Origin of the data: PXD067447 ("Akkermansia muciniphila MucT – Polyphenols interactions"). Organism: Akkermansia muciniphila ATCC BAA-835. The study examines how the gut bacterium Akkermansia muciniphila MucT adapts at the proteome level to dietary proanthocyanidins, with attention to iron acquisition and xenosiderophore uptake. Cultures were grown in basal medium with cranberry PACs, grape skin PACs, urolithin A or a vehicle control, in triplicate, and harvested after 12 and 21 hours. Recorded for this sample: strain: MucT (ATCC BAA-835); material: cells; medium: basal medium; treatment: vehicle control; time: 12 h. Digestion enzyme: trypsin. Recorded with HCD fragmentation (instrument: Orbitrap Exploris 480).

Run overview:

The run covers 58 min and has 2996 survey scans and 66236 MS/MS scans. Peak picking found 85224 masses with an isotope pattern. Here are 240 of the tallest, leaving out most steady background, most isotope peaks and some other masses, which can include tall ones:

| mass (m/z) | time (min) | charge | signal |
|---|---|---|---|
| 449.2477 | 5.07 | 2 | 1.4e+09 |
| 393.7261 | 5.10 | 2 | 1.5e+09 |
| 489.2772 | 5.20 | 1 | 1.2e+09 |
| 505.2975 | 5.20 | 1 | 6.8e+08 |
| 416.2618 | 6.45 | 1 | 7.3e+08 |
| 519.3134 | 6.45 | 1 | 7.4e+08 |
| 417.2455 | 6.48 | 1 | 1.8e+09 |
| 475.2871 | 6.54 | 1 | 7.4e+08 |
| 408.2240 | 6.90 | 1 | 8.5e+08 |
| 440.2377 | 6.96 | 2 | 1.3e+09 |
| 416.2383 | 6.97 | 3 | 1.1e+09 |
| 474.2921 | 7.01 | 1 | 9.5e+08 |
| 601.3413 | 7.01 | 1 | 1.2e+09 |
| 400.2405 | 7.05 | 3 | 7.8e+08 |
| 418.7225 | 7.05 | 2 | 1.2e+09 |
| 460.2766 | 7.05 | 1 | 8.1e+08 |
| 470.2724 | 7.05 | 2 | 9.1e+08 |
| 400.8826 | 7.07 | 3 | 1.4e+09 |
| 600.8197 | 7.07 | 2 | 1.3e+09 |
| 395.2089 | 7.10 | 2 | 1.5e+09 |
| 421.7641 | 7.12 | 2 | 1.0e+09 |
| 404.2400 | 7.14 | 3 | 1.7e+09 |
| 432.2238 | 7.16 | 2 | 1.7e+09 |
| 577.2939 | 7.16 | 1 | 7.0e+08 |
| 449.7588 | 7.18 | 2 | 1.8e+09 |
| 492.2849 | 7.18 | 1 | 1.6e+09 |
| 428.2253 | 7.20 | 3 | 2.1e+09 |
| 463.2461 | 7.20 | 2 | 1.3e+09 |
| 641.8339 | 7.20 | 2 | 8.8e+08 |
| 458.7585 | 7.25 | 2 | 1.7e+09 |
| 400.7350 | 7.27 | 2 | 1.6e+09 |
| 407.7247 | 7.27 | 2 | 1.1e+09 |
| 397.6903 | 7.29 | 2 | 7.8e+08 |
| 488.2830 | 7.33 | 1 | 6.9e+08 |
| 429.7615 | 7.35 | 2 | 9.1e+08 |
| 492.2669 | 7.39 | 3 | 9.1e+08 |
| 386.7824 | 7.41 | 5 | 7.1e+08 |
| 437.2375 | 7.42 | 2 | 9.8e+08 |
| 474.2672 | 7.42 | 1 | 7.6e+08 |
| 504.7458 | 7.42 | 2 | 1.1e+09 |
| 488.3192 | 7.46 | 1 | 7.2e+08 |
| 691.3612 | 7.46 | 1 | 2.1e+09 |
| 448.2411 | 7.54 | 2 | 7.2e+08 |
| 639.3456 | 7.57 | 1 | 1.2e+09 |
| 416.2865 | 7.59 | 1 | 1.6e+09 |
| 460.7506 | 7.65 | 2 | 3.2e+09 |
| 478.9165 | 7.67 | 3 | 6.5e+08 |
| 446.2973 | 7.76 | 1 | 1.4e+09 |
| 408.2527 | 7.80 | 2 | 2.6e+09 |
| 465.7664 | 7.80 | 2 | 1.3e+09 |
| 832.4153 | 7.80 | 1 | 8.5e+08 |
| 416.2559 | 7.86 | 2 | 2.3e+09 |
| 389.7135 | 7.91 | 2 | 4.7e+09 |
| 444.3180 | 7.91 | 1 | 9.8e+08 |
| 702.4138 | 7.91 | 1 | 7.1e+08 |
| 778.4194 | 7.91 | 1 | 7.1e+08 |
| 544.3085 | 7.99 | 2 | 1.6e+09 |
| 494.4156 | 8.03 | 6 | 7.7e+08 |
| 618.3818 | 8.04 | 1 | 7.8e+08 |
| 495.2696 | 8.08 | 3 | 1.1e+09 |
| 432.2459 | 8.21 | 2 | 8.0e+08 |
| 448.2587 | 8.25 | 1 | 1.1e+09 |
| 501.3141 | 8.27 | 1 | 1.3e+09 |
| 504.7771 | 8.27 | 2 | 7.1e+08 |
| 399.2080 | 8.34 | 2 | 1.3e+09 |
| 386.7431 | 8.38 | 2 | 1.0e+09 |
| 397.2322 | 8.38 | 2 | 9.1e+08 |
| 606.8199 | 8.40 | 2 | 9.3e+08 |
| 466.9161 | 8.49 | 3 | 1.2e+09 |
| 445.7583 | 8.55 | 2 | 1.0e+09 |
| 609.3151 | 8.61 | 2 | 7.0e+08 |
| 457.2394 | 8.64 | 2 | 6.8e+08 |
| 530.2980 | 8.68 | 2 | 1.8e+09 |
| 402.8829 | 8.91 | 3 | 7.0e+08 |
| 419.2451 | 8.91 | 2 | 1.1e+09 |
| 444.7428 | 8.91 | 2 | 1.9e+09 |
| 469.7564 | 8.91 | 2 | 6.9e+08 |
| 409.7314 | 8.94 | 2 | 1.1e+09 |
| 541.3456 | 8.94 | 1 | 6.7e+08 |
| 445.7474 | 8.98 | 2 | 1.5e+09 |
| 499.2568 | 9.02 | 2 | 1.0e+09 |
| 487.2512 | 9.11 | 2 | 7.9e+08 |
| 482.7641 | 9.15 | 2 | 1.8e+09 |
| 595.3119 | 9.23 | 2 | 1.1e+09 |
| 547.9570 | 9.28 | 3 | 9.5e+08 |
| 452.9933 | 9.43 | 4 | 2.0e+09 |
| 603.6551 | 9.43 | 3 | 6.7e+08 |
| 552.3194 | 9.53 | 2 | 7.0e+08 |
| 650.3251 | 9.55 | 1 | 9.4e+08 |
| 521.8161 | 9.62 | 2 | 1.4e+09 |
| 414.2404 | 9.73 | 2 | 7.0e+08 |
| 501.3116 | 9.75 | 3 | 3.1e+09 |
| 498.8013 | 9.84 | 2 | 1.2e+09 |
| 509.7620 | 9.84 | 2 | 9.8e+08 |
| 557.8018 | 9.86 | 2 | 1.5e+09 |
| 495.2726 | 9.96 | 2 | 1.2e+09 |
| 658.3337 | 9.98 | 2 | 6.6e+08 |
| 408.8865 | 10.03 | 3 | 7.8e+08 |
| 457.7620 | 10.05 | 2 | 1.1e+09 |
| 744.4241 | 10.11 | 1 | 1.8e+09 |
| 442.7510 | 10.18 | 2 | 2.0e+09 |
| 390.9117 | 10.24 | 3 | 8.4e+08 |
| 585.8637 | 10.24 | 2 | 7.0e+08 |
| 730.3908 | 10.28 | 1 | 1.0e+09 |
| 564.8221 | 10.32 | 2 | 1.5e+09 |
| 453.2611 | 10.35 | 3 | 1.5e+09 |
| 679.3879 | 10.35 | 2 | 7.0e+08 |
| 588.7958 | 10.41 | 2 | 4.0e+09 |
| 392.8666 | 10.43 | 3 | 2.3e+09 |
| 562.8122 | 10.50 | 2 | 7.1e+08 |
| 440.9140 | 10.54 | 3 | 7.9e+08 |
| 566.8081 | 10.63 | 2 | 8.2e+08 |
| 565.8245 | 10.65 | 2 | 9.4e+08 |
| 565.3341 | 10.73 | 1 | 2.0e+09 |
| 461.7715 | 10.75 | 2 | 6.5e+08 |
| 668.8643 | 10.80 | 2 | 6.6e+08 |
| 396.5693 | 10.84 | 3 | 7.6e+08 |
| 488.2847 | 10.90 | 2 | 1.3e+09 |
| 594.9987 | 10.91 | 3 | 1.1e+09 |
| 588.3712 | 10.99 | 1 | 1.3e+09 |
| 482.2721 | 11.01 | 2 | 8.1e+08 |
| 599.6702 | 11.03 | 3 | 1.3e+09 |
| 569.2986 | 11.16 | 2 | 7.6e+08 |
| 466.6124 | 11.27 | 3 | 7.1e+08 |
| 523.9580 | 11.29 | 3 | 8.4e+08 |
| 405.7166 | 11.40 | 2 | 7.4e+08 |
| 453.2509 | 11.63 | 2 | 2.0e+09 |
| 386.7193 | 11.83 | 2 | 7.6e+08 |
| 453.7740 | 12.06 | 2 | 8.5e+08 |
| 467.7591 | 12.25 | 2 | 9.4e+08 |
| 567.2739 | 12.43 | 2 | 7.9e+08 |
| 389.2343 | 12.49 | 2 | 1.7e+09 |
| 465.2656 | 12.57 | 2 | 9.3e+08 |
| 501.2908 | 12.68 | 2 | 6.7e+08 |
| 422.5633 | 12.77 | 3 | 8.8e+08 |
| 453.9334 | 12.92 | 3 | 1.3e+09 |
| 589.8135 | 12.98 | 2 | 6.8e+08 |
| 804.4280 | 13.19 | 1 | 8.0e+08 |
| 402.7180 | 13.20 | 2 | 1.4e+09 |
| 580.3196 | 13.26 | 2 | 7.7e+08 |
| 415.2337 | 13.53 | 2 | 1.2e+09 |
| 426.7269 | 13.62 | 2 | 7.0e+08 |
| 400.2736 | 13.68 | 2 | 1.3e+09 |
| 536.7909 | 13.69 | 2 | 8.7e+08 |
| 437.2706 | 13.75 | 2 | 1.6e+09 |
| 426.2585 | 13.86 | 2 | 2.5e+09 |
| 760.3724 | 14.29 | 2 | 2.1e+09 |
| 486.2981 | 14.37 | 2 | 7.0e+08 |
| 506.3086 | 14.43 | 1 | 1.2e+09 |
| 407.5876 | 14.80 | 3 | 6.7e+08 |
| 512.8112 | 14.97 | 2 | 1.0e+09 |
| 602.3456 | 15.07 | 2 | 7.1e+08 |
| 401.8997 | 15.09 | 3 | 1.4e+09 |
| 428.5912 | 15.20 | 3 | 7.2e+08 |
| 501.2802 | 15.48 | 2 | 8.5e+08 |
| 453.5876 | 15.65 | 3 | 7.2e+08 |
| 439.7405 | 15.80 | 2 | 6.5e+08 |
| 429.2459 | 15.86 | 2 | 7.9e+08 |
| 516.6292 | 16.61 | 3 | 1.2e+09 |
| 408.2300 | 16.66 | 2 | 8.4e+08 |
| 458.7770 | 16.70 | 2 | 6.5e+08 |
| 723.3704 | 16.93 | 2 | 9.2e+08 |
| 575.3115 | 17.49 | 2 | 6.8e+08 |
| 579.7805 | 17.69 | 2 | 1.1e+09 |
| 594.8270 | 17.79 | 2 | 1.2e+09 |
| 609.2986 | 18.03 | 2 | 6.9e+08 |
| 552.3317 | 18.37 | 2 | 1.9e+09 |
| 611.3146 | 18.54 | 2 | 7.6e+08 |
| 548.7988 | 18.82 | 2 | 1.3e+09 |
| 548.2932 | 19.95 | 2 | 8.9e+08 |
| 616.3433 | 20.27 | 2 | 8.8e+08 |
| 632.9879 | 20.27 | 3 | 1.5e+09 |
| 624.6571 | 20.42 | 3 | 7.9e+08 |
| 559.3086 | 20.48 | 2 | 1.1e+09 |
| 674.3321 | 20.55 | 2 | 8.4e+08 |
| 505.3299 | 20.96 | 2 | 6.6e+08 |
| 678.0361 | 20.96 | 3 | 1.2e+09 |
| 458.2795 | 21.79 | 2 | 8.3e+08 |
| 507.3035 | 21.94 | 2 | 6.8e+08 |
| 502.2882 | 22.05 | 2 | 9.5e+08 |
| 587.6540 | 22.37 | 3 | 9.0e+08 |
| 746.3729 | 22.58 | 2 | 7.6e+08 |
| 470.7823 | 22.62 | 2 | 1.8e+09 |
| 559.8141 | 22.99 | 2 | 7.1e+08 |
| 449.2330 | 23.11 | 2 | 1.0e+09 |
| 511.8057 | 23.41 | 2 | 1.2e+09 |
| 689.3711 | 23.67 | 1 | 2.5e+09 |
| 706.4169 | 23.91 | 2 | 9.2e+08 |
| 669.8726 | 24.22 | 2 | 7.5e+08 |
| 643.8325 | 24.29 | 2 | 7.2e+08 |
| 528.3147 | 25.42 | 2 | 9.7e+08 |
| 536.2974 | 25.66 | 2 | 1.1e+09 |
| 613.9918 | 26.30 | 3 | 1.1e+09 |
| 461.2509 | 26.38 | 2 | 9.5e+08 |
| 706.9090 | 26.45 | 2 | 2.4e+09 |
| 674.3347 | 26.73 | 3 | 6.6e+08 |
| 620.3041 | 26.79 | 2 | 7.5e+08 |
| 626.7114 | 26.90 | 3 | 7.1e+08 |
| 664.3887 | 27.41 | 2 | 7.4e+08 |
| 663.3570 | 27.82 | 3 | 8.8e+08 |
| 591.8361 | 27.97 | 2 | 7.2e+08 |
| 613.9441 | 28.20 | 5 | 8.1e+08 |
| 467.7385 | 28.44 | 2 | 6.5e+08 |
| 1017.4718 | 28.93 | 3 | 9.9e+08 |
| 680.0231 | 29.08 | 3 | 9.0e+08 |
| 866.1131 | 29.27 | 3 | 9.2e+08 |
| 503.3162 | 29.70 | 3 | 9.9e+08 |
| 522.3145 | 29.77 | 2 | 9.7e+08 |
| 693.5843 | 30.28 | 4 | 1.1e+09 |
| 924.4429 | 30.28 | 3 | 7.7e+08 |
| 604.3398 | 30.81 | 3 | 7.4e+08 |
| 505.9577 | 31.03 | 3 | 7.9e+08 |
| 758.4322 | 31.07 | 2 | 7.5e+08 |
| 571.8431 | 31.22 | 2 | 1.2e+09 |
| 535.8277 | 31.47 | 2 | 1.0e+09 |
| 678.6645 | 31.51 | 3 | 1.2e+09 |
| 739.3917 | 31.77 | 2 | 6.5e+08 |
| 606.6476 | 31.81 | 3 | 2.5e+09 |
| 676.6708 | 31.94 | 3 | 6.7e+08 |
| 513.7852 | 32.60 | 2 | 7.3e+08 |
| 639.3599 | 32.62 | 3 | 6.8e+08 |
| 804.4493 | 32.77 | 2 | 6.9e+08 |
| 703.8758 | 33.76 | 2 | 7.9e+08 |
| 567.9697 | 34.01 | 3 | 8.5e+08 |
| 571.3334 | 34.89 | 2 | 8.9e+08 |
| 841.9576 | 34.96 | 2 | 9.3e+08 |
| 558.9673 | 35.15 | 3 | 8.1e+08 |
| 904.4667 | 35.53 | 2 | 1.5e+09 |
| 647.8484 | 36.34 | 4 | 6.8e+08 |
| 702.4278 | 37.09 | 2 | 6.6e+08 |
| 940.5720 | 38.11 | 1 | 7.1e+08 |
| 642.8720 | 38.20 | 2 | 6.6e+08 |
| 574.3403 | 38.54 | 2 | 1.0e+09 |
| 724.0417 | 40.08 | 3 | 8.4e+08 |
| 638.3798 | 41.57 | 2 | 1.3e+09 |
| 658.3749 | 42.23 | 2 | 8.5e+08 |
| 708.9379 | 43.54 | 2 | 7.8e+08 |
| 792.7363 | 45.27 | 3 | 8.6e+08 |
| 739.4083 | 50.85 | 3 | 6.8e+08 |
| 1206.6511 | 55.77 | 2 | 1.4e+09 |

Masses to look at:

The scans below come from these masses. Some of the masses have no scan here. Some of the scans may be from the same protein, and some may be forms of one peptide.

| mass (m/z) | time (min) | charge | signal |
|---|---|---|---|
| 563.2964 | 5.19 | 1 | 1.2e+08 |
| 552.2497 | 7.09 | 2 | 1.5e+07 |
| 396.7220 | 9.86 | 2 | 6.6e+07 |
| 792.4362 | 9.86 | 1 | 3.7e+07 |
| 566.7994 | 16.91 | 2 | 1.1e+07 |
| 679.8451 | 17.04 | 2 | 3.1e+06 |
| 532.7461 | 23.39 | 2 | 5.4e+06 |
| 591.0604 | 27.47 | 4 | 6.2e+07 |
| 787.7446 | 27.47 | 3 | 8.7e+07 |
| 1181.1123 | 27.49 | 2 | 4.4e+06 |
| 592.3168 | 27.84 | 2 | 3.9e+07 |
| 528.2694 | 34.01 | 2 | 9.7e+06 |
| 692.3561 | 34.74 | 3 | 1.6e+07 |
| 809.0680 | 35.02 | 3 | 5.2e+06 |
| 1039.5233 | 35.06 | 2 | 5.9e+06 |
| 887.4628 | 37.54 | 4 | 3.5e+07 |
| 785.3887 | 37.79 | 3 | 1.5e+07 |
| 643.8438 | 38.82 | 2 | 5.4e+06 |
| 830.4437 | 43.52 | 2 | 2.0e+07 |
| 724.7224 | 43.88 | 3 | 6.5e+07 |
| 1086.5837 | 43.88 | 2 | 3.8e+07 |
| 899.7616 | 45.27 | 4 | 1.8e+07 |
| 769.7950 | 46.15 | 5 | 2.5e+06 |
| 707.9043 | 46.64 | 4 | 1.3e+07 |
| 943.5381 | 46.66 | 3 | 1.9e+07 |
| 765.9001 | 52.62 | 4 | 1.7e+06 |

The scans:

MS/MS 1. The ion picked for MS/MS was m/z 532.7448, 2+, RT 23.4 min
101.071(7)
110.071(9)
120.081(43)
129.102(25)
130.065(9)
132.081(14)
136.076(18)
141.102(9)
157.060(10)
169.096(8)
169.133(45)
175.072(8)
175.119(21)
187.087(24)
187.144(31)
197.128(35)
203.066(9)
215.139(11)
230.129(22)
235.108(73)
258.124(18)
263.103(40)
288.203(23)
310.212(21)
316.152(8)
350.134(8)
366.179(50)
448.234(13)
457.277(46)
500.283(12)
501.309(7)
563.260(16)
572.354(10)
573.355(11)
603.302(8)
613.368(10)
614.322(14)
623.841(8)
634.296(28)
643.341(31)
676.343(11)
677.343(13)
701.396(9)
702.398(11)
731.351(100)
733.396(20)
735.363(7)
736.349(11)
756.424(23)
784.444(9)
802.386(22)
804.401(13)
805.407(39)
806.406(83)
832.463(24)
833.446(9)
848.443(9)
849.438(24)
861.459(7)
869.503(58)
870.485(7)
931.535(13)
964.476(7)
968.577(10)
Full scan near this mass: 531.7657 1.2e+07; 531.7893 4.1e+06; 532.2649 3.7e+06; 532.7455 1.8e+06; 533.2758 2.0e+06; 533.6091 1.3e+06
Candidate: DFAPADCAVR, 99%
From: Histidine--tRNA ligase (Amuc_1397, B2UKU8)
Peak identities: y1+ 175.119, y4+ 448.234, y5+ 563.260, y6+ 634.296, y7+ 731.351, y7++ 366.179, y8+ 802.386, b2+ 263.103, a2+ 235.108, immonium F 120.081

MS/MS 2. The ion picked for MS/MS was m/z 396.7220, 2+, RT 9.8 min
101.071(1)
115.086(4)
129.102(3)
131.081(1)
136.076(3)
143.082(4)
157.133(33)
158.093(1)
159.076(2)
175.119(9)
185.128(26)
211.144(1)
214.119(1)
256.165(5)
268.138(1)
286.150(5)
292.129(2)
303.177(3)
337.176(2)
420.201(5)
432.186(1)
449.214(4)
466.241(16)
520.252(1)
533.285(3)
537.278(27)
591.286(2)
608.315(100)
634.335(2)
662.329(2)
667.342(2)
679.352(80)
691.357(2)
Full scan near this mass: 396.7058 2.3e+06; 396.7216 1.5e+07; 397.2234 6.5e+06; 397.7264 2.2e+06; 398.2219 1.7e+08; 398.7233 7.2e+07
Candidate: IAAAYQR, 99%
From: Histidine--tRNA ligase (Amuc_1397, B2UKU8)
Peak identities: y1+ 175.119, y2+ 303.177, y3+ 466.241, y4+ 537.278, y5+ 608.315, y6+ 679.352, b2+ 185.128, b3+ 256.165, y1-NH3+ 158.093, y2-NH3+ 286.150, y3-NH3+ 449.214, y4-NH3+ 520.252, y5-NH3+ 591.286, y6-NH3+ 662.329, a2+ 157.133, internal-AA-CO 115.086, internal-AA 143.082, internal-AAA 214.119, internal-YQ 292.129, immonium Q 101.071, immonium Y 136.076
Likely interfering peptide: TGTLCAAR, charge 2, m/z 396.71; its peaks: b2+ 159.076, y4+ 420.201, y5+ 533.285, y6+ 634.335, y7+ 691.357

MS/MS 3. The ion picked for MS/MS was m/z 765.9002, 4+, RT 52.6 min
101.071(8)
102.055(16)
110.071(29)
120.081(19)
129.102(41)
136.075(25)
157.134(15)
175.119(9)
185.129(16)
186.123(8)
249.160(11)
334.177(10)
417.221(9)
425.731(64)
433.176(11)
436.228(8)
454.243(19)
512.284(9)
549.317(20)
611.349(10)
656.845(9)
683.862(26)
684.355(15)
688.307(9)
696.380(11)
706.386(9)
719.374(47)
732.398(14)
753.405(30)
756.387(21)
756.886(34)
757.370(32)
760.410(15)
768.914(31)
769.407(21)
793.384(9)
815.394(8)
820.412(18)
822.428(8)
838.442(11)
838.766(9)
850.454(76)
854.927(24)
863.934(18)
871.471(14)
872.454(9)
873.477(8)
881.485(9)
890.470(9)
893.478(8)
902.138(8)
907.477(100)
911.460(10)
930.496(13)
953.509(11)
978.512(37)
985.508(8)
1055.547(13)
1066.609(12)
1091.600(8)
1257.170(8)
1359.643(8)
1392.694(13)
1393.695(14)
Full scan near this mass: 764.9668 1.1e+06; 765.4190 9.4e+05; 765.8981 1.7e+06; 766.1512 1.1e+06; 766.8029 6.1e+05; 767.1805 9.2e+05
Candidate: none found

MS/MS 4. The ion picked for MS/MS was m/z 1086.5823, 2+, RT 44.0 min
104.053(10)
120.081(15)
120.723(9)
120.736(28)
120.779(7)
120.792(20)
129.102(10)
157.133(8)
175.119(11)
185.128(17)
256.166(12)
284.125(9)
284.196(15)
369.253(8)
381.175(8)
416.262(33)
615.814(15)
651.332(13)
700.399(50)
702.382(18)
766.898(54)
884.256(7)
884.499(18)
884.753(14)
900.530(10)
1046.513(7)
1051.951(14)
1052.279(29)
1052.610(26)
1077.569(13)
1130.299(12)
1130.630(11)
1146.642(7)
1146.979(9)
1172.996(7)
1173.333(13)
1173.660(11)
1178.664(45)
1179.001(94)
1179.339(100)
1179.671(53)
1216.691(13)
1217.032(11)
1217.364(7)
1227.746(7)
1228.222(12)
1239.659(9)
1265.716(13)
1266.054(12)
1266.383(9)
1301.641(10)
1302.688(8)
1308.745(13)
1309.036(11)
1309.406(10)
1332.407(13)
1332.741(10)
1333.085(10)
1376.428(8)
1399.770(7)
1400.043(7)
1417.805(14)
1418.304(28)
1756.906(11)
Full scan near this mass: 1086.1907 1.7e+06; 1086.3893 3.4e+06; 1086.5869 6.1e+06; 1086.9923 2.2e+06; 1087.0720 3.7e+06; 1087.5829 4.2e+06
Candidate: AALIVGDEFPVMELRDLGAR, 90%
From: Histidine--tRNA ligase (Amuc_1397, B2UKU8)
Peak identities: y1+ 175.119, y4+ 416.262, y12++ 702.382, y13++ 766.898, b3+ 256.166, b4+ 369.253, b16+ 1756.906, y11-NH3+ 1239.659, prec-H2O++ 1077.569, immonium M 104.053, immonium F 120.081

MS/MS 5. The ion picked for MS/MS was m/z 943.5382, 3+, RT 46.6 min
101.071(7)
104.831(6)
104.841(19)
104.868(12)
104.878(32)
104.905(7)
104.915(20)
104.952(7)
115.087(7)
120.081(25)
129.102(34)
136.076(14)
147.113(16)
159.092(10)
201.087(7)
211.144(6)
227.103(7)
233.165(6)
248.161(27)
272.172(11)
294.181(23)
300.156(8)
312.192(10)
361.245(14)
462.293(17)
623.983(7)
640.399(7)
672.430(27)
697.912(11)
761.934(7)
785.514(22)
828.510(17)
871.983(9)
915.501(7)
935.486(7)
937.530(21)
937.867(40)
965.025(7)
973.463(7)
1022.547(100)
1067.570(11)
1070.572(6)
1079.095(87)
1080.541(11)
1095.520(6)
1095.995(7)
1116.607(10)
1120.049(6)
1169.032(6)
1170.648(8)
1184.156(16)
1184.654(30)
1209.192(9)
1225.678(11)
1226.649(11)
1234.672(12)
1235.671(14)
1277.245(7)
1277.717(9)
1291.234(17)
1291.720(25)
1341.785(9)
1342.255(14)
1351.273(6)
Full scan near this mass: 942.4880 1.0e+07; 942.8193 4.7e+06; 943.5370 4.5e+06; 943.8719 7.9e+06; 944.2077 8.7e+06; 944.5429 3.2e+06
Candidate: RAEVLAIVSALRDQGYSVDLPLTLTK, 90%
From: Histidine--tRNA ligase (Amuc_1397, B2UKU8)
Peak identities: y1+ 147.113, y2+ 248.161, y3+ 361.245, y4+ 462.293, y6+ 672.430, y7+ 785.514, b12++ 640.399, b13++ 697.912, b14++ 761.934, b16++ 871.983, b17++ 915.501, b18++ 965.025, b19++ 1022.547, b20++ 1079.095, b22++ 1184.156, b23++ 1234.672, b24++ 1291.234, y1-H2O+ 129.102, b20-NH3++ 1070.572, b23-H2O++ 1225.678, prec-H2O+++ 937.530, prec-NH3+++ 937.867, internal-AE 201.087, internal-LP 211.144, internal-PLT-H2O 294.181, internal-AEV 300.156, internal-PLT 312.192, immonium Q 101.071, immonium Y 136.076, b22++ isotope 1184.654

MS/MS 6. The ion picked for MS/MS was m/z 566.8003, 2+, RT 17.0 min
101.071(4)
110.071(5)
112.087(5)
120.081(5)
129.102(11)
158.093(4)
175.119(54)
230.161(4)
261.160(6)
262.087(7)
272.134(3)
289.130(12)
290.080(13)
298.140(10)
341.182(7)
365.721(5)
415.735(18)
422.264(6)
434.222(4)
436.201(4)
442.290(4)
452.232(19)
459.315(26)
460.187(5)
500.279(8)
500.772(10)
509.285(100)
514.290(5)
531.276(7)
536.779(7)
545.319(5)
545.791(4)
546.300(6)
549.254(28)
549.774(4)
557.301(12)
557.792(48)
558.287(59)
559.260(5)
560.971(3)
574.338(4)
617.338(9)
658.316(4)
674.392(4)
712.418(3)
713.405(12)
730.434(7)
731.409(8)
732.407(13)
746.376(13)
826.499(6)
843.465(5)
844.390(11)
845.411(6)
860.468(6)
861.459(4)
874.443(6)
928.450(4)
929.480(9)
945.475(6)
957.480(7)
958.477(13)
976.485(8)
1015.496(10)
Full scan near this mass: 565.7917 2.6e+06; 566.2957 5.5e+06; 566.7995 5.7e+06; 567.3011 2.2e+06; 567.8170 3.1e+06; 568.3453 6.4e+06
Candidate: VSDREAWIR at M+1, 99%
From: Histidine--tRNA ligase (Amuc_1397, B2UKU8)
Peak identities: y1+ 175.119, y4+ 545.319, y6++ 415.735, b6+ 658.316, b7+ 844.390, b8+ 957.480, y1-NH3+ 158.093, y8-NH3+ 1015.496, a8+ 929.480, immonium R-NH3 112.087, b8+ isotope 958.477

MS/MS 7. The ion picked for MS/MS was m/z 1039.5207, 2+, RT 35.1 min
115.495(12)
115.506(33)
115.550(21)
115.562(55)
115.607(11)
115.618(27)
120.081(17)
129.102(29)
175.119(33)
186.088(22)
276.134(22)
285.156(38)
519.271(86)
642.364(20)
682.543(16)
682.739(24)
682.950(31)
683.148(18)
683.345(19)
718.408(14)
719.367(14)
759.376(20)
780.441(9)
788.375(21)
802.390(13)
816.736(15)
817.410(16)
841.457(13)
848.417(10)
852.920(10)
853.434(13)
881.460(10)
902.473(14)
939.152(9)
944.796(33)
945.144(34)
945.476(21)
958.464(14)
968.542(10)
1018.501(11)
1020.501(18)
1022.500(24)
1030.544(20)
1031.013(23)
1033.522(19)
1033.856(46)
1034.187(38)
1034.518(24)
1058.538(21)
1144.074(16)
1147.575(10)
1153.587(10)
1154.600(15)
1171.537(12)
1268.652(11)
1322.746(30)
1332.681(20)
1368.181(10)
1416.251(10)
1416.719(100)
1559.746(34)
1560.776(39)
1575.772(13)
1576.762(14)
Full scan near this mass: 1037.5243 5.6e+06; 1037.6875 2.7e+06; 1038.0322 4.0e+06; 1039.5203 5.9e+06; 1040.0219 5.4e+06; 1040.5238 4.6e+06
Candidate: FQPLPGFRDFAPADC[Propionamide]AVR, 40%
From: Histidine--tRNA ligase (Amuc_1397, B2UKU8), if the peptide is right
Peak identities: y1+ 175.119, y4+ 519.271, y7+ 802.390, y9+ 1020.501, y15++ 853.434, b2+ 276.134, b9+ 1058.538, b14+ 1559.746, y14-NH3++ 788.375, a9+ 1030.544, prec-NH3++ 1031.013, immonium F 120.081

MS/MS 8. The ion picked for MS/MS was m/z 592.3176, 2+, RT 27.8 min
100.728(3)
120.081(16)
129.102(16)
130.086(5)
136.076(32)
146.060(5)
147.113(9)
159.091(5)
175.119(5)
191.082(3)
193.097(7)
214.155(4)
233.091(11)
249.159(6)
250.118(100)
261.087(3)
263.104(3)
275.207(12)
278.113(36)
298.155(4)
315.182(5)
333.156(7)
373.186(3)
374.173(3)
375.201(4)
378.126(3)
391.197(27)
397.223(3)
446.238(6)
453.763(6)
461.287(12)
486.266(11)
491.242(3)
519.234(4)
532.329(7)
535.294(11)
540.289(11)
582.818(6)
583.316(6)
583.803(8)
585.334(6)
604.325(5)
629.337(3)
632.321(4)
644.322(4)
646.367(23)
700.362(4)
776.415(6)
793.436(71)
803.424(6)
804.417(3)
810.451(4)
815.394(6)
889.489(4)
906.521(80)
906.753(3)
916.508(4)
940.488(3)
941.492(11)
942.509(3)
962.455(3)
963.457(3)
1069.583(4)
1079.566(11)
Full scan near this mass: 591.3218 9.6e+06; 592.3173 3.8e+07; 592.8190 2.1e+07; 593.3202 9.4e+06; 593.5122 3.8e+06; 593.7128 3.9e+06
Candidate: NYLFNAWKK, 99%
From: Histidine--tRNA ligase (Amuc_1397, B2UKU8)
Peak identities: y1+ 147.113, y2+ 275.207, y3+ 461.287, y4+ 532.329, y5+ 646.367, y6+ 793.436, y6++ 397.223, y7+ 906.521, y7++ 453.763, y8+ 1069.583, y8++ 535.294, b2+ 278.113, b3+ 391.197, y1-H2O+ 129.102, y1-NH3+ 130.086, y5-NH3+ 629.337, y6-NH3+ 776.415, y7-NH3+ 889.489, b2-NH3+ 261.087, b3-H2O+ 373.186, b3-NH3+ 374.173, a2+ 250.118, prec-H2O++ 583.316, prec-NH3++ 583.803, internal-WK 315.182, internal-FNA 333.156, internal-LFN 375.201, internal-LFNA 446.238, internal-FNAW 519.234, immonium F 120.081, immonium Y 136.076, immonium W 159.091

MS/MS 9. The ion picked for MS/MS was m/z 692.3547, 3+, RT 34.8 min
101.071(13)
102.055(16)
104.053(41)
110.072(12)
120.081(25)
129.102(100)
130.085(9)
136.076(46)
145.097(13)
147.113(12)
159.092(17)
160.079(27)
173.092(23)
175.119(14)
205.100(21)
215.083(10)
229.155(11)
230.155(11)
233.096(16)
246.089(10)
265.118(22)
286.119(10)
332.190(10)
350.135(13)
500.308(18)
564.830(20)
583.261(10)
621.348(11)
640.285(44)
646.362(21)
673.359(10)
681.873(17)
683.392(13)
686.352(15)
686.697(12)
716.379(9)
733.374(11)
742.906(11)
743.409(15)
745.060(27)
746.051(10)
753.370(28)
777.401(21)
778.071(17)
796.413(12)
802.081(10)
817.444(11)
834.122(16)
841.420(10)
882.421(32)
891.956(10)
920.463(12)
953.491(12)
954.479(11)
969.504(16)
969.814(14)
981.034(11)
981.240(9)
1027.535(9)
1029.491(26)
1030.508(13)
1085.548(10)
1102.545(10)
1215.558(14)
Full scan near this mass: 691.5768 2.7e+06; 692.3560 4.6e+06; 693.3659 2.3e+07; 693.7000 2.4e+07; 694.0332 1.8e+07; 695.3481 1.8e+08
Candidate: EYTKPLKWFEIGSC[Propionamide]FR, 70%
From: Histidine--tRNA ligase (Amuc_1397, B2UKU8), if the peptide is right
Peak identities: y1+ 175.119, y4+ 583.261, y5+ 640.285, y6+ 753.370, y7+ 882.421, y8+ 1029.491, y9+ 1215.558, y12++ 777.401, y14++ 891.956, a1+ 102.055, a2+ 265.118, prec-H2O+++ 686.352, immonium F 120.081, immonium Y 136.076, immonium W 159.092

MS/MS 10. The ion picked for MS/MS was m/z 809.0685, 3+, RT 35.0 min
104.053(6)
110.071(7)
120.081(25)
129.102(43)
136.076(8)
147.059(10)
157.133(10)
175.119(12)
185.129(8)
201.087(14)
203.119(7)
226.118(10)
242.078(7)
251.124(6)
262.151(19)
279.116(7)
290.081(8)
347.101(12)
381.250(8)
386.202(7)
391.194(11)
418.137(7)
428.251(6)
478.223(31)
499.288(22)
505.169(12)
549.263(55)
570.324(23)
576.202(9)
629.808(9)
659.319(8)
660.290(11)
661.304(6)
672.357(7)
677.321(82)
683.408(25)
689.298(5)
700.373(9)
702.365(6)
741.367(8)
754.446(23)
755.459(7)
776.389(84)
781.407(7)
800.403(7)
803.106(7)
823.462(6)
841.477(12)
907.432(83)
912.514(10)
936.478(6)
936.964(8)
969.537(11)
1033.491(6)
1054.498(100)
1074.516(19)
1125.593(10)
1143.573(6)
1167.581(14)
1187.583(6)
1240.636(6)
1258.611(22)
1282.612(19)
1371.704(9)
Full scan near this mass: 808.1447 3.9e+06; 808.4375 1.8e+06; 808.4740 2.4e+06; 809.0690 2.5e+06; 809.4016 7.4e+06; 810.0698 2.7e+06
Candidate: ALKDAALASAGC[Propionamide]DIFMVQASESR, 90%
From: Histidine--tRNA ligase (Amuc_1397, B2UKU8)
Peak identities: y1+ 175.119, y2+ 262.151, y3+ 391.194, y4+ 478.223, y5+ 549.263, y6+ 677.321, y7+ 776.389, y8+ 907.432, y9+ 1054.498, y10+ 1167.581, y11+ 1282.612, b2+ 185.129, b4+ 428.251, b5+ 499.288, b6+ 570.324, b7+ 683.408, b8+ 754.446, b9+ 841.477, b10+ 912.514, b11+ 969.537, b12+ 1143.573, b13+ 1258.611, b13++ 629.808, b14+ 1371.704, y6-NH3+ 660.290, b9-H2O+ 823.462, a2+ 157.133, internal-FM-CO 251.124, internal-FM 279.116, internal-C[Propionamide]D 290.081, internal-GC[Propionamide]D 347.101, internal-KDAA 386.202, internal-AGC[Propionamide]D 418.137, immonium M 104.053, immonium F 120.081

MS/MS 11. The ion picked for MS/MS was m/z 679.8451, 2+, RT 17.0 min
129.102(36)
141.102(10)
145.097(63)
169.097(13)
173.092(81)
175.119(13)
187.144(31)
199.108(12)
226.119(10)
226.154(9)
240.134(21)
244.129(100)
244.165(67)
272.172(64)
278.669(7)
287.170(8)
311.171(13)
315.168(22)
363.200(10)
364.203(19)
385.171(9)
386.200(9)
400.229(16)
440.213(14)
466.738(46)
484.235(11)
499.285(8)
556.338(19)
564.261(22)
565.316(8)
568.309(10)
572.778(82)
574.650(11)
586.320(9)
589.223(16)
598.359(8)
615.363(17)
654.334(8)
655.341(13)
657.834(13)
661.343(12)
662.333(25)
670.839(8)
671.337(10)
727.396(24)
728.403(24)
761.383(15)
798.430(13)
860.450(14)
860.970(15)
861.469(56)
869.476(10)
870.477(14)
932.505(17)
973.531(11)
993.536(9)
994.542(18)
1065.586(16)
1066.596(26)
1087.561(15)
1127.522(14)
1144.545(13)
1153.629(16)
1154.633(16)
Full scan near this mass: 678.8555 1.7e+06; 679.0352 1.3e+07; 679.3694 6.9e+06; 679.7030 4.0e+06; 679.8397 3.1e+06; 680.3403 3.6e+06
Candidate: TIPDNFDRPGAR, 90%
From: Glycosyl transferase, WecB/TagA/CpsF family (Amuc_0879, B2UQH7)
Peak identities: y1+ 175.119, y4+ 400.229, y5+ 556.338, y8++ 466.738, y10+ 1144.545, y10++ 572.778, y6-NH3+ 654.334, y10-NH3+ 1127.522, y10-NH3++ 564.261, a2+ 187.144, prec-H2O++ 670.839, prec-NH3++ 671.337, internal-PGA 226.119, internal-IPDN 440.213, internal-PDNFD 589.223
Likely interfering peptide: TAAAPAAAEKSPVAAPESAVPK, charge 3, m/z 678.70; its peaks: b2+ 173.092, b3+ 244.129, y2+ 244.165, b4+ 315.168, y7+ 727.396, y8+ 798.430, y9+ 869.476, y11+ 1065.586

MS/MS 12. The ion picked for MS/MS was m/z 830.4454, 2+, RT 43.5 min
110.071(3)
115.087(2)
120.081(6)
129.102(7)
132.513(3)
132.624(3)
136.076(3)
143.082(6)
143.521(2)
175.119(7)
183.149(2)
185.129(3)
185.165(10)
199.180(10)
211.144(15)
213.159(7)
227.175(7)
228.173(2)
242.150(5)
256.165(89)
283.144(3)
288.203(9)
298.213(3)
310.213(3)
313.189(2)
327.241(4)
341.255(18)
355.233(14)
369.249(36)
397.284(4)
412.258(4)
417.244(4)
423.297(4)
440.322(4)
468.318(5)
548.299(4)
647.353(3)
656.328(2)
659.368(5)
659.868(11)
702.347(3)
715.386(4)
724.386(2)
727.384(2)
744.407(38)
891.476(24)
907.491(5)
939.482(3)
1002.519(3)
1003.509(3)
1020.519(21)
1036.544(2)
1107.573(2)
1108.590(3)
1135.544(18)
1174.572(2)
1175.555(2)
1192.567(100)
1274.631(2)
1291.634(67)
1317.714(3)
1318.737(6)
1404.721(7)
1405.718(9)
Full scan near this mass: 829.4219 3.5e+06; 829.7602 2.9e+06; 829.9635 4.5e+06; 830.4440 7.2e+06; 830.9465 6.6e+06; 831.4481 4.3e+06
Compared with scan 4, the neutral mass is about 512.27 Da lighter. Recurring here: that scan's b3+, b4+ and y1+.
Candidate: AALIVGDEFPVMELR, 99%
From: Histidine--tRNA ligase (Amuc_1397, B2UKU8)
Peak identities: y1+ 175.119, y2+ 288.203, y3+ 417.244, y5+ 647.353, y6+ 744.407, y7+ 891.476, y8+ 1020.519, y9+ 1135.544, y10+ 1192.567, y11+ 1291.634, y12+ 1404.721, b2+ 143.082, b3+ 256.165, b4+ 369.249, b5+ 468.318, y6-NH3+ 727.384, a2+ 115.087, a3+ 228.173, a4+ 341.255, a5+ 440.322, internal-AL 185.129, internal-IV-CO 185.165, internal-LI-CO 199.180, internal-IV 213.159, internal-LI 227.175, internal-ALI 298.213, internal-ALIV 397.284, immonium F 120.081, y12+ isotope 1405.718

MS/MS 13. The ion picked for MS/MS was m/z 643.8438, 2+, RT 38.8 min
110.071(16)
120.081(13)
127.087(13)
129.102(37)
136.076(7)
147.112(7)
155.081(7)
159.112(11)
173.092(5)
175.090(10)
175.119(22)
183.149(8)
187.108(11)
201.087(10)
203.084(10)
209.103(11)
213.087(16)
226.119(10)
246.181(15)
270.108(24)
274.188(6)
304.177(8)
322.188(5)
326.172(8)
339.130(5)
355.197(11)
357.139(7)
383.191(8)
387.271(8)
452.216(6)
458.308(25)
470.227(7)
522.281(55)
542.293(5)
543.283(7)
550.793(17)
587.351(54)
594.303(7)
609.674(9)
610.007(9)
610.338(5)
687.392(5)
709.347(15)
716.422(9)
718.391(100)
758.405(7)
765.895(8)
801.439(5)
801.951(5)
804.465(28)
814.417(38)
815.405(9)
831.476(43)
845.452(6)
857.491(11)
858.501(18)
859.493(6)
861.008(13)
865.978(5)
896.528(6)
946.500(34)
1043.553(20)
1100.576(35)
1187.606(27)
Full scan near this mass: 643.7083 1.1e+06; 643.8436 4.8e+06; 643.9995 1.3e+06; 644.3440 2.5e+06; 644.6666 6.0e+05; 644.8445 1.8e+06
Candidate: VSGPDLMEALVR, 99%
From: Glycosyl transferase, WecB/TagA/CpsF family (Amuc_0879, B2UQH7)
Peak identities: y1+ 175.119, y2+ 274.188, y3+ 387.271, y4+ 458.308, y5+ 587.351, y6+ 718.391, y7+ 831.476, y8+ 946.500, y9+ 1043.553, y9++ 522.281, y10+ 1100.576, y10++ 550.793, y11+ 1187.606, y11++ 594.303, b2+ 187.108, b3-H2O+ 226.119, a2+ 159.112, internal-GP-CO 127.087, internal-GP 155.081, internal-EA-CO 173.092, internal-EA 201.087, internal-PD 213.087, internal-GPD 270.108, internal-PDL 326.172, internal-SGPD 357.139, internal-GPDL 383.191

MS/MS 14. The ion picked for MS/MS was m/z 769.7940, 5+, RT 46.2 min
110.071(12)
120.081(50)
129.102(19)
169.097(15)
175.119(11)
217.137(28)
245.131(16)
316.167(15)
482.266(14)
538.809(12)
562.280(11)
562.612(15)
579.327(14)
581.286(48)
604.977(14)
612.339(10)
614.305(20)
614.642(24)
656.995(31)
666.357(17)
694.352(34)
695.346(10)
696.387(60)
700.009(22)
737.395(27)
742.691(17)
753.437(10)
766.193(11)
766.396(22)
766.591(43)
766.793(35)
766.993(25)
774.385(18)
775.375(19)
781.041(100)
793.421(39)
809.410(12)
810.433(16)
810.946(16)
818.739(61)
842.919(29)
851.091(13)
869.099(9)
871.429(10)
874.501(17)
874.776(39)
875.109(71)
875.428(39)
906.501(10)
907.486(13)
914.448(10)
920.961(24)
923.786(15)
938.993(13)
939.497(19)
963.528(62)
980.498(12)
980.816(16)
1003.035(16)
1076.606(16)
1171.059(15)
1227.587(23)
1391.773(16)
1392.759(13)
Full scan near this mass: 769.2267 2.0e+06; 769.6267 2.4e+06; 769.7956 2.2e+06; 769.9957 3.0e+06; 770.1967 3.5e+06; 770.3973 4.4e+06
Candidate: VSDREAWIRFASEHGVQEQDIPAFLGIVDKFER, 99%
From: Histidine--tRNA ligase (Amuc_1397, B2UKU8)
Peak identities: y1+ 175.119, y4+ 579.327, y5+ 694.352, y6+ 793.421, y7+ 906.501, y8+ 963.528, y8++ 482.266, y9+ 1076.606, y9++ 538.809, y10++ 612.339, y12+ 1391.773, y12++ 696.387, y14++ 810.433, y16++ 938.993, y17++ 1003.035, b11++ 666.357, b13++ 774.385, b14++ 842.919, b14+++ 562.280, b15++ 871.429, b15+++ 581.286, b16++ 920.961, b16+++ 614.305, b17+++ 656.995, b18+++ 700.009, b19+++ 742.691, b20++ 1171.059, b20+++ 781.041, b21++ 1227.587, b21+++ 818.739, b22+++ 851.091, b23+++ 874.776, b24+++ 923.786, b26+++ 980.498, b2-H2O+ 169.097, prec-H2O^5 766.193, prec-NH3^5 766.396, internal-PAF 316.167, immonium H 110.071, immonium F 120.081, b14+++ isotope 562.612, b16+++ isotope 614.642, prec-NH3^5 isotope 766.591, prec-NH3^5 2nd isotope 766.793, prec-NH3^5 3rd isotope 766.993, b23+++ isotope 875.109, y16++ isotope 939.497

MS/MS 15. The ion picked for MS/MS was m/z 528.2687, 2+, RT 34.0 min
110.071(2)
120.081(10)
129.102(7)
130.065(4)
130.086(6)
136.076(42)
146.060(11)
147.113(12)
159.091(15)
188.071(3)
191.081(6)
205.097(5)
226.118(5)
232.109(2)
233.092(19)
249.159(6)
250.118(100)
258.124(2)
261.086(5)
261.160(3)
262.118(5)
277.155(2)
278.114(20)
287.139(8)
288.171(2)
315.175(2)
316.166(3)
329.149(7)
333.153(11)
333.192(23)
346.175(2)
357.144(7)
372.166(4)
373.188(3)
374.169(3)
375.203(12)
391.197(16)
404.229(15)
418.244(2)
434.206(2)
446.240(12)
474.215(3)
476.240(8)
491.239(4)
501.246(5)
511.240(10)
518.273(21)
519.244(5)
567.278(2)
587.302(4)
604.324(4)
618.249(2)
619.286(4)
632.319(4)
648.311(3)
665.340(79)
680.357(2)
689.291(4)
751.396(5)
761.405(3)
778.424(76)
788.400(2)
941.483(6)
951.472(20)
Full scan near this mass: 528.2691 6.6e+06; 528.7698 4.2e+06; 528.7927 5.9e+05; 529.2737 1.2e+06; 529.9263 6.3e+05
Compared with scan 8, the neutral mass is about 128.10 Da lighter. Shared peaks include that scan's b2+, b3+ and y1+. Moved by the same mass: scan 8's y3+ to 333.192 (y2+ here), y4+ to 404.229 (y3+ here), y5+ to 518.273 (y4+ here), y6+ to 665.340 (y5+ here), y7+ to 778.424 (y6+ here).
Candidate: NYLFNAWK, 99%
From: Histidine--tRNA ligase (Amuc_1397, B2UKU8)
Peak identities: y1+ 147.113, y2+ 333.192, y3+ 404.229, y4+ 518.273, y5+ 665.340, y6+ 778.424, y7+ 941.483, b2+ 278.114, b3+ 391.197, y1-H2O+ 129.102, y1-NH3+ 130.086, y2-NH3+ 316.166, y4-NH3+ 501.246, y5-NH3+ 648.311, y6-NH3+ 761.405, b2-NH3+ 261.086, b3-H2O+ 373.188, b3-NH3+ 374.169, a2+ 250.118, internal-YL-CO 249.159, internal-AW 258.124, internal-LF 261.160, internal-FN 262.118, internal-YL 277.155, internal-FNA 333.153, internal-NAW 372.166, internal-LFN 375.203, internal-LFNA 446.240, immonium F 120.081, immonium Y 136.076, immonium W 159.091

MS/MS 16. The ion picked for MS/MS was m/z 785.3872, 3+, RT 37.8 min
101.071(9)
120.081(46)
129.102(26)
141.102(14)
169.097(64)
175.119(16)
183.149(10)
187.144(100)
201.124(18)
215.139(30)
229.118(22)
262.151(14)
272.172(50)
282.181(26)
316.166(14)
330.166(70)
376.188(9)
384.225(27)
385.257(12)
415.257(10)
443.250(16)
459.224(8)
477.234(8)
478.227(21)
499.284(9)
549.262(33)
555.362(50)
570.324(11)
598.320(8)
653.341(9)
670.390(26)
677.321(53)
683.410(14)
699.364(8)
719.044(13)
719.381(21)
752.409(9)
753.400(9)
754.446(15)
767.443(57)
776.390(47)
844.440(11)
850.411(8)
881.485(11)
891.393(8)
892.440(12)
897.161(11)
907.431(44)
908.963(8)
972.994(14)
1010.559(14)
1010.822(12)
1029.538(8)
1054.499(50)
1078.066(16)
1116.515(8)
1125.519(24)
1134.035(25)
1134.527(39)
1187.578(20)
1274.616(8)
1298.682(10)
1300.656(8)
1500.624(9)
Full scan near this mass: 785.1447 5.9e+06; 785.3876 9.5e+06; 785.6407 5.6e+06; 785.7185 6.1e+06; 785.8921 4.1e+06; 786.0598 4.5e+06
Against scan 10, this peptide measures about 71.04 Da lighter. The peaks in common include scan 10's y1+, y2+, y4+, y5+, y6+, y7+, y8+ and y9+. Moved by the same mass: that scan's b13+ to 1187.578, b14+ to 1300.656.
Candidate: ALKDAALASAGCDIFMVQASESR, 99%
From: Histidine--tRNA ligase (Amuc_1397, B2UKU8)
Peak identities: y1+ 175.119, y2+ 262.151, y4+ 478.227, y5+ 549.262, y6+ 677.321, y7+ 776.390, y8+ 907.431, y9+ 1054.499, b5+ 499.284, b6+ 570.324, b7+ 683.410, b8+ 754.446, b13+ 1187.578, b14+ 1300.656, internal-DIF 376.188, immonium Q 101.071, immonium F 120.081

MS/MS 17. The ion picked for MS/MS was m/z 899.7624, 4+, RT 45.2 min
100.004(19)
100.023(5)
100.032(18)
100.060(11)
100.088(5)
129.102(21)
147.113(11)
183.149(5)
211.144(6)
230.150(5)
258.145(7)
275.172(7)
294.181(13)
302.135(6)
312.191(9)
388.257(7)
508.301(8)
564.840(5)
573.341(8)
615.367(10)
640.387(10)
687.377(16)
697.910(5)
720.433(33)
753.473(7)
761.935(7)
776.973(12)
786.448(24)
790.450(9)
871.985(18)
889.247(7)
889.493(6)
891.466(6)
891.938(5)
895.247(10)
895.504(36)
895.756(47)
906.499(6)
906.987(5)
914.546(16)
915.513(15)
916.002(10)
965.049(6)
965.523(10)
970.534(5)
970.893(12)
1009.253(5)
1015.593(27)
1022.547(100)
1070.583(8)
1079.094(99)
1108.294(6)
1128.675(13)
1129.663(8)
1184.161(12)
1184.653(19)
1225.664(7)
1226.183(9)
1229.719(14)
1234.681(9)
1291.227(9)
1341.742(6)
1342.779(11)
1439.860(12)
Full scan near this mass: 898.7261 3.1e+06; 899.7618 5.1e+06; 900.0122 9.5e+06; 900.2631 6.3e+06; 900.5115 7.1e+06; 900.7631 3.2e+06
Compared with scan 5, this peptide measures about 767.43 Da heavier. Shared peaks include that scan's b16++, b17++, b19++, b20++, b22++, b23++, b24++ and y1+. Shifted by that mass: that scan's y2+ to 1015.593 (y9+ here), y3+ to 1128.675 (y10+ here), y4+ to 1229.719 (y11+ here), y6+ to 1439.860 (y13+ here).
Candidate: RAEVLAIVSALRDQGYSVDLPLTLTKVNGQLQK, 99%
From: Histidine--tRNA ligase (Amuc_1397, B2UKU8)
Peak identities: y1+ 147.113, y2+ 275.172, y3+ 388.257, y5+ 573.341, y6+ 687.377, y7+ 786.448, y8+ 914.546, y9+ 1015.593, y9++ 508.301, y10+ 1128.675, y10++ 564.840, y11+ 1229.719, y11++ 615.367, y13+ 1439.860, y13++ 720.433, y14++ 776.973, b6+ 640.387, b7+ 753.473, b13++ 697.910, b14++ 761.935, b15++ 790.450, b16++ 871.985, b17++ 915.513, b18++ 965.049, b19++ 1022.547, b20++ 1079.094, b22++ 1184.161, b23++ 1234.681, b24++ 1291.227, b25++ 1341.742, y1-H2O+ 129.102, y2-NH3+ 258.145, b17-H2O++ 906.499, b17-NH3++ 906.987, b20-NH3++ 1070.583, b23-H2O++ 1225.664, b23-NH3++ 1226.183, prec-H2O++++ 895.247, prec-NH3++++ 895.504, internal-LP-CO 183.149, internal-LP 211.144, internal-TK 230.150, internal-PLT-H2O 294.181, internal-SVD 302.135, internal-PLT 312.191, prec-NH3++++ isotope 895.756, b22++ isotope 1184.653

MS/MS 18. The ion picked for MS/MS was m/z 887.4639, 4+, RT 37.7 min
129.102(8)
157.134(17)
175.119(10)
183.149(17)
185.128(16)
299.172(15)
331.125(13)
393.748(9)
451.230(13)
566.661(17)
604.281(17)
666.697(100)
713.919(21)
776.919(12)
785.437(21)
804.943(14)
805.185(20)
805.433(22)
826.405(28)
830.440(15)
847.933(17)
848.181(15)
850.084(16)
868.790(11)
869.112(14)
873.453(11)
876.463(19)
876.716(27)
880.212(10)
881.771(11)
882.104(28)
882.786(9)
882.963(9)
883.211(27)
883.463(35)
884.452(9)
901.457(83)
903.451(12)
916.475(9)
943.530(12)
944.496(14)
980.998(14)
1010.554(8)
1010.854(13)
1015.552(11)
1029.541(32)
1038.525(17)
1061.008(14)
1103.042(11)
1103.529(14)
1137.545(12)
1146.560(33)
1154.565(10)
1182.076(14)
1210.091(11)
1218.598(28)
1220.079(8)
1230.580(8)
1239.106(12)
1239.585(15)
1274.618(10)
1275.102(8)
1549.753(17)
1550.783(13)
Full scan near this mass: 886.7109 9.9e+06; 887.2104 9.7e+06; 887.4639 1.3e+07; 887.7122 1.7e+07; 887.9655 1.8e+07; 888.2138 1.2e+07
Candidate: SGGELPTQLFRFTDQGDRDITIRPELTASLGR, 60%
From: Histidine--tRNA ligase (Amuc_1397, B2UKU8), if the peptide is right
Peak identities: y1+ 175.119, y9+ 943.530, y13++ 713.919, y15+++ 566.661, y18+++ 666.697, b4+ 331.125, b9+ 883.463, b14+ 1549.753, b19++ 1061.008, b23+++ 868.790, prec-H2O++++ 882.963, prec-NH3++++ 883.211

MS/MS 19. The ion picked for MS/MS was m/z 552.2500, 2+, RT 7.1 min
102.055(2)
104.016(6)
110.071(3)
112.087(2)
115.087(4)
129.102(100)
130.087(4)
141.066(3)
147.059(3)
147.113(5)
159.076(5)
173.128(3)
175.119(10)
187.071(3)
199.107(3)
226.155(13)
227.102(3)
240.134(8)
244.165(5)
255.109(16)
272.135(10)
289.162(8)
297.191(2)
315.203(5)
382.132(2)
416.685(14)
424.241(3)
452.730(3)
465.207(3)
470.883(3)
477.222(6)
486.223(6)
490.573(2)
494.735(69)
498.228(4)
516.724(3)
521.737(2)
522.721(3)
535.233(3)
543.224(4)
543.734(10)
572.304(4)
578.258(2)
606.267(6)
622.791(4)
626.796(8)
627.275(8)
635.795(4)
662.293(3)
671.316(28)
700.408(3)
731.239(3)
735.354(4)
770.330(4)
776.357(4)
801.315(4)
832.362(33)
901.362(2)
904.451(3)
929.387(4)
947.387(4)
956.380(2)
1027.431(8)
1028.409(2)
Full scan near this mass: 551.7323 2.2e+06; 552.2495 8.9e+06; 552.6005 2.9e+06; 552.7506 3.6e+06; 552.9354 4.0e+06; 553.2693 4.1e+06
Candidate: DRPEEC[Propionamide]QR, 90%
From: Histidine--tRNA ligase (Amuc_1397, B2UKU8)
Peak identities: y1+ 175.119, y3+ 477.222, y4+ 606.267, y6+ 832.362, y6++ 416.685, y7++ 494.735, b2+ 272.135, b4+ 498.228, b5+ 627.275, b6+ 801.315, b7+ 929.387, y7-NH3++ 486.223, b2-NH3+ 255.109, prec-NH3++ 543.734, immonium E 102.055, immonium R-NH3 112.087

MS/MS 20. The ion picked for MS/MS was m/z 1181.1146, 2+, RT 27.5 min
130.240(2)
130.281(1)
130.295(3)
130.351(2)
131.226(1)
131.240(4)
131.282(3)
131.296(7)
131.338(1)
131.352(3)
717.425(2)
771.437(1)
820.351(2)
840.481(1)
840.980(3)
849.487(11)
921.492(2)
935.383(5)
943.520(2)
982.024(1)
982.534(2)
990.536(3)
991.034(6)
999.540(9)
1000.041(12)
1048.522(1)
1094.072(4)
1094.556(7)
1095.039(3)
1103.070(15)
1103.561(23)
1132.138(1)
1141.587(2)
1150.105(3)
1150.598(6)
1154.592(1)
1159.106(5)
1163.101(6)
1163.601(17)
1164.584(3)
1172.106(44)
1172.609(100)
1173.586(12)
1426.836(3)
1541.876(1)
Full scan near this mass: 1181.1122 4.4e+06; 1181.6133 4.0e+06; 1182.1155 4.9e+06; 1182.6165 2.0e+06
Candidate: FTDQGDRDITIRPELTASLGR, 90%
From: Histidine--tRNA ligase (Amuc_1397, B2UKU8)
Peak identities: y7+ 717.425, y9+ 943.520, y13+ 1426.836, y14+ 1541.876, y14++ 771.437, y15++ 849.487, y18++ 999.540, b7+ 820.351, b8+ 935.383, y15-H2O++ 840.481, y15-NH3++ 840.980, y18-H2O++ 990.536, y18-NH3++ 991.034, prec-H2O++ 1172.106, prec-NH3++ 1172.609, y18++ isotope 1000.041

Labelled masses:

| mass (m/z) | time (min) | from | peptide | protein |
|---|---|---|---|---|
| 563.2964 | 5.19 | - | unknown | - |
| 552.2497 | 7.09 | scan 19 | DRPEEC[Propionamide]QR | Histidine--tRNA ligase (B2UKU8) |
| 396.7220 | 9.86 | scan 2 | IAAAYQR | Histidine--tRNA ligase (B2UKU8) |
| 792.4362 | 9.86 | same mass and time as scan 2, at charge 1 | IAAAYQR | Histidine--tRNA ligase (B2UKU8) |
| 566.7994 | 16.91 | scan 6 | VSDREAWIR at M+1 | Histidine--tRNA ligase (B2UKU8) |
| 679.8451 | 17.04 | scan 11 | TIPDNFDRPGAR | Glycosyl transferase, WecB/TagA/CpsF family (B2UQH7) |
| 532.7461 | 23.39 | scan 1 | DFAPADCAVR | Histidine--tRNA ligase (B2UKU8) |
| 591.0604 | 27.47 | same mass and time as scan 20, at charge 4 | FTDQGDRDITIRPELTASLGR | Histidine--tRNA ligase (B2UKU8) |
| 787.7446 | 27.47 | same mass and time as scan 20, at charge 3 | FTDQGDRDITIRPELTASLGR | Histidine--tRNA ligase (B2UKU8) |
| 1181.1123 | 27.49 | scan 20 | FTDQGDRDITIRPELTASLGR | Histidine--tRNA ligase (B2UKU8) |
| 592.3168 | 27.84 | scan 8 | NYLFNAWKK | Histidine--tRNA ligase (B2UKU8) |
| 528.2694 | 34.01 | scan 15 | NYLFNAWK | Histidine--tRNA ligase (B2UKU8) |
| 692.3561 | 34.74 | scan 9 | EYTKPLKWFEIGSC[Propionamide]FR (uncertain) | Histidine--tRNA ligase (B2UKU8), if the peptide is right |
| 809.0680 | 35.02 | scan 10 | ALKDAALASAGC[Propionamide]DIFMVQASESR | Histidine--tRNA ligase (B2UKU8) |
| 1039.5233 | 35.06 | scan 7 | FQPLPGFRDFAPADC[Propionamide]AVR (only a guess) | Histidine--tRNA ligase (B2UKU8), if the peptide is right |
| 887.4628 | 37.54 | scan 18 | SGGELPTQLFRFTDQGDRDITIRPELTASLGR (uncertain) | Histidine--tRNA ligase (B2UKU8), if the peptide is right |
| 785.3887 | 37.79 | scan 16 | ALKDAALASAGCDIFMVQASESR | Histidine--tRNA ligase (B2UKU8) |
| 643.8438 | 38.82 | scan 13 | VSGPDLMEALVR | Glycosyl transferase, WecB/TagA/CpsF family (B2UQH7) |
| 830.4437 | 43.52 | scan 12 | AALIVGDEFPVMELR | Histidine--tRNA ligase (B2UKU8) |
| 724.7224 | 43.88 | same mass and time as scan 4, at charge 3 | AALIVGDEFPVMELRDLGAR | Histidine--tRNA ligase (B2UKU8) |
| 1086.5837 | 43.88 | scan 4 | AALIVGDEFPVMELRDLGAR | Histidine--tRNA ligase (B2UKU8) |
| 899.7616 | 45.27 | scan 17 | RAEVLAIVSALRDQGYSVDLPLTLTKVNGQLQK | Histidine--tRNA ligase (B2UKU8) |
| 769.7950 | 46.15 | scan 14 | VSDREAWIRFASEHGVQEQDIPAFLGIVDKFER | Histidine--tRNA ligase (B2UKU8) |
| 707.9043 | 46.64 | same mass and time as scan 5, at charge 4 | RAEVLAIVSALRDQGYSVDLPLTLTK | Histidine--tRNA ligase (B2UKU8) |
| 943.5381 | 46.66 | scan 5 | RAEVLAIVSALRDQGYSVDLPLTLTK | Histidine--tRNA ligase (B2UKU8) |
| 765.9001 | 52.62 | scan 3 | unknown | - |

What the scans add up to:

- Scans 1, 2, 4, 5, 6, 8, 10, 12, 14, 15, 16, 17, 19 and 20: 13 peptides of Histidine--tRNA ligase (Amuc_1397, B2UKU8). These scans cover residues 14-32, 68-95, 164-204, 321-376 and 384-403 of its 424 residues. Scans 7, 9 and 18 may belong here too.
- Scans 11 and 13: 2 peptides of Glycosyl transferase, WecB/TagA/CpsF family (Amuc_0879, B2UQH7). These scans cover residues 2-13 and 104-115 of its 265 residues.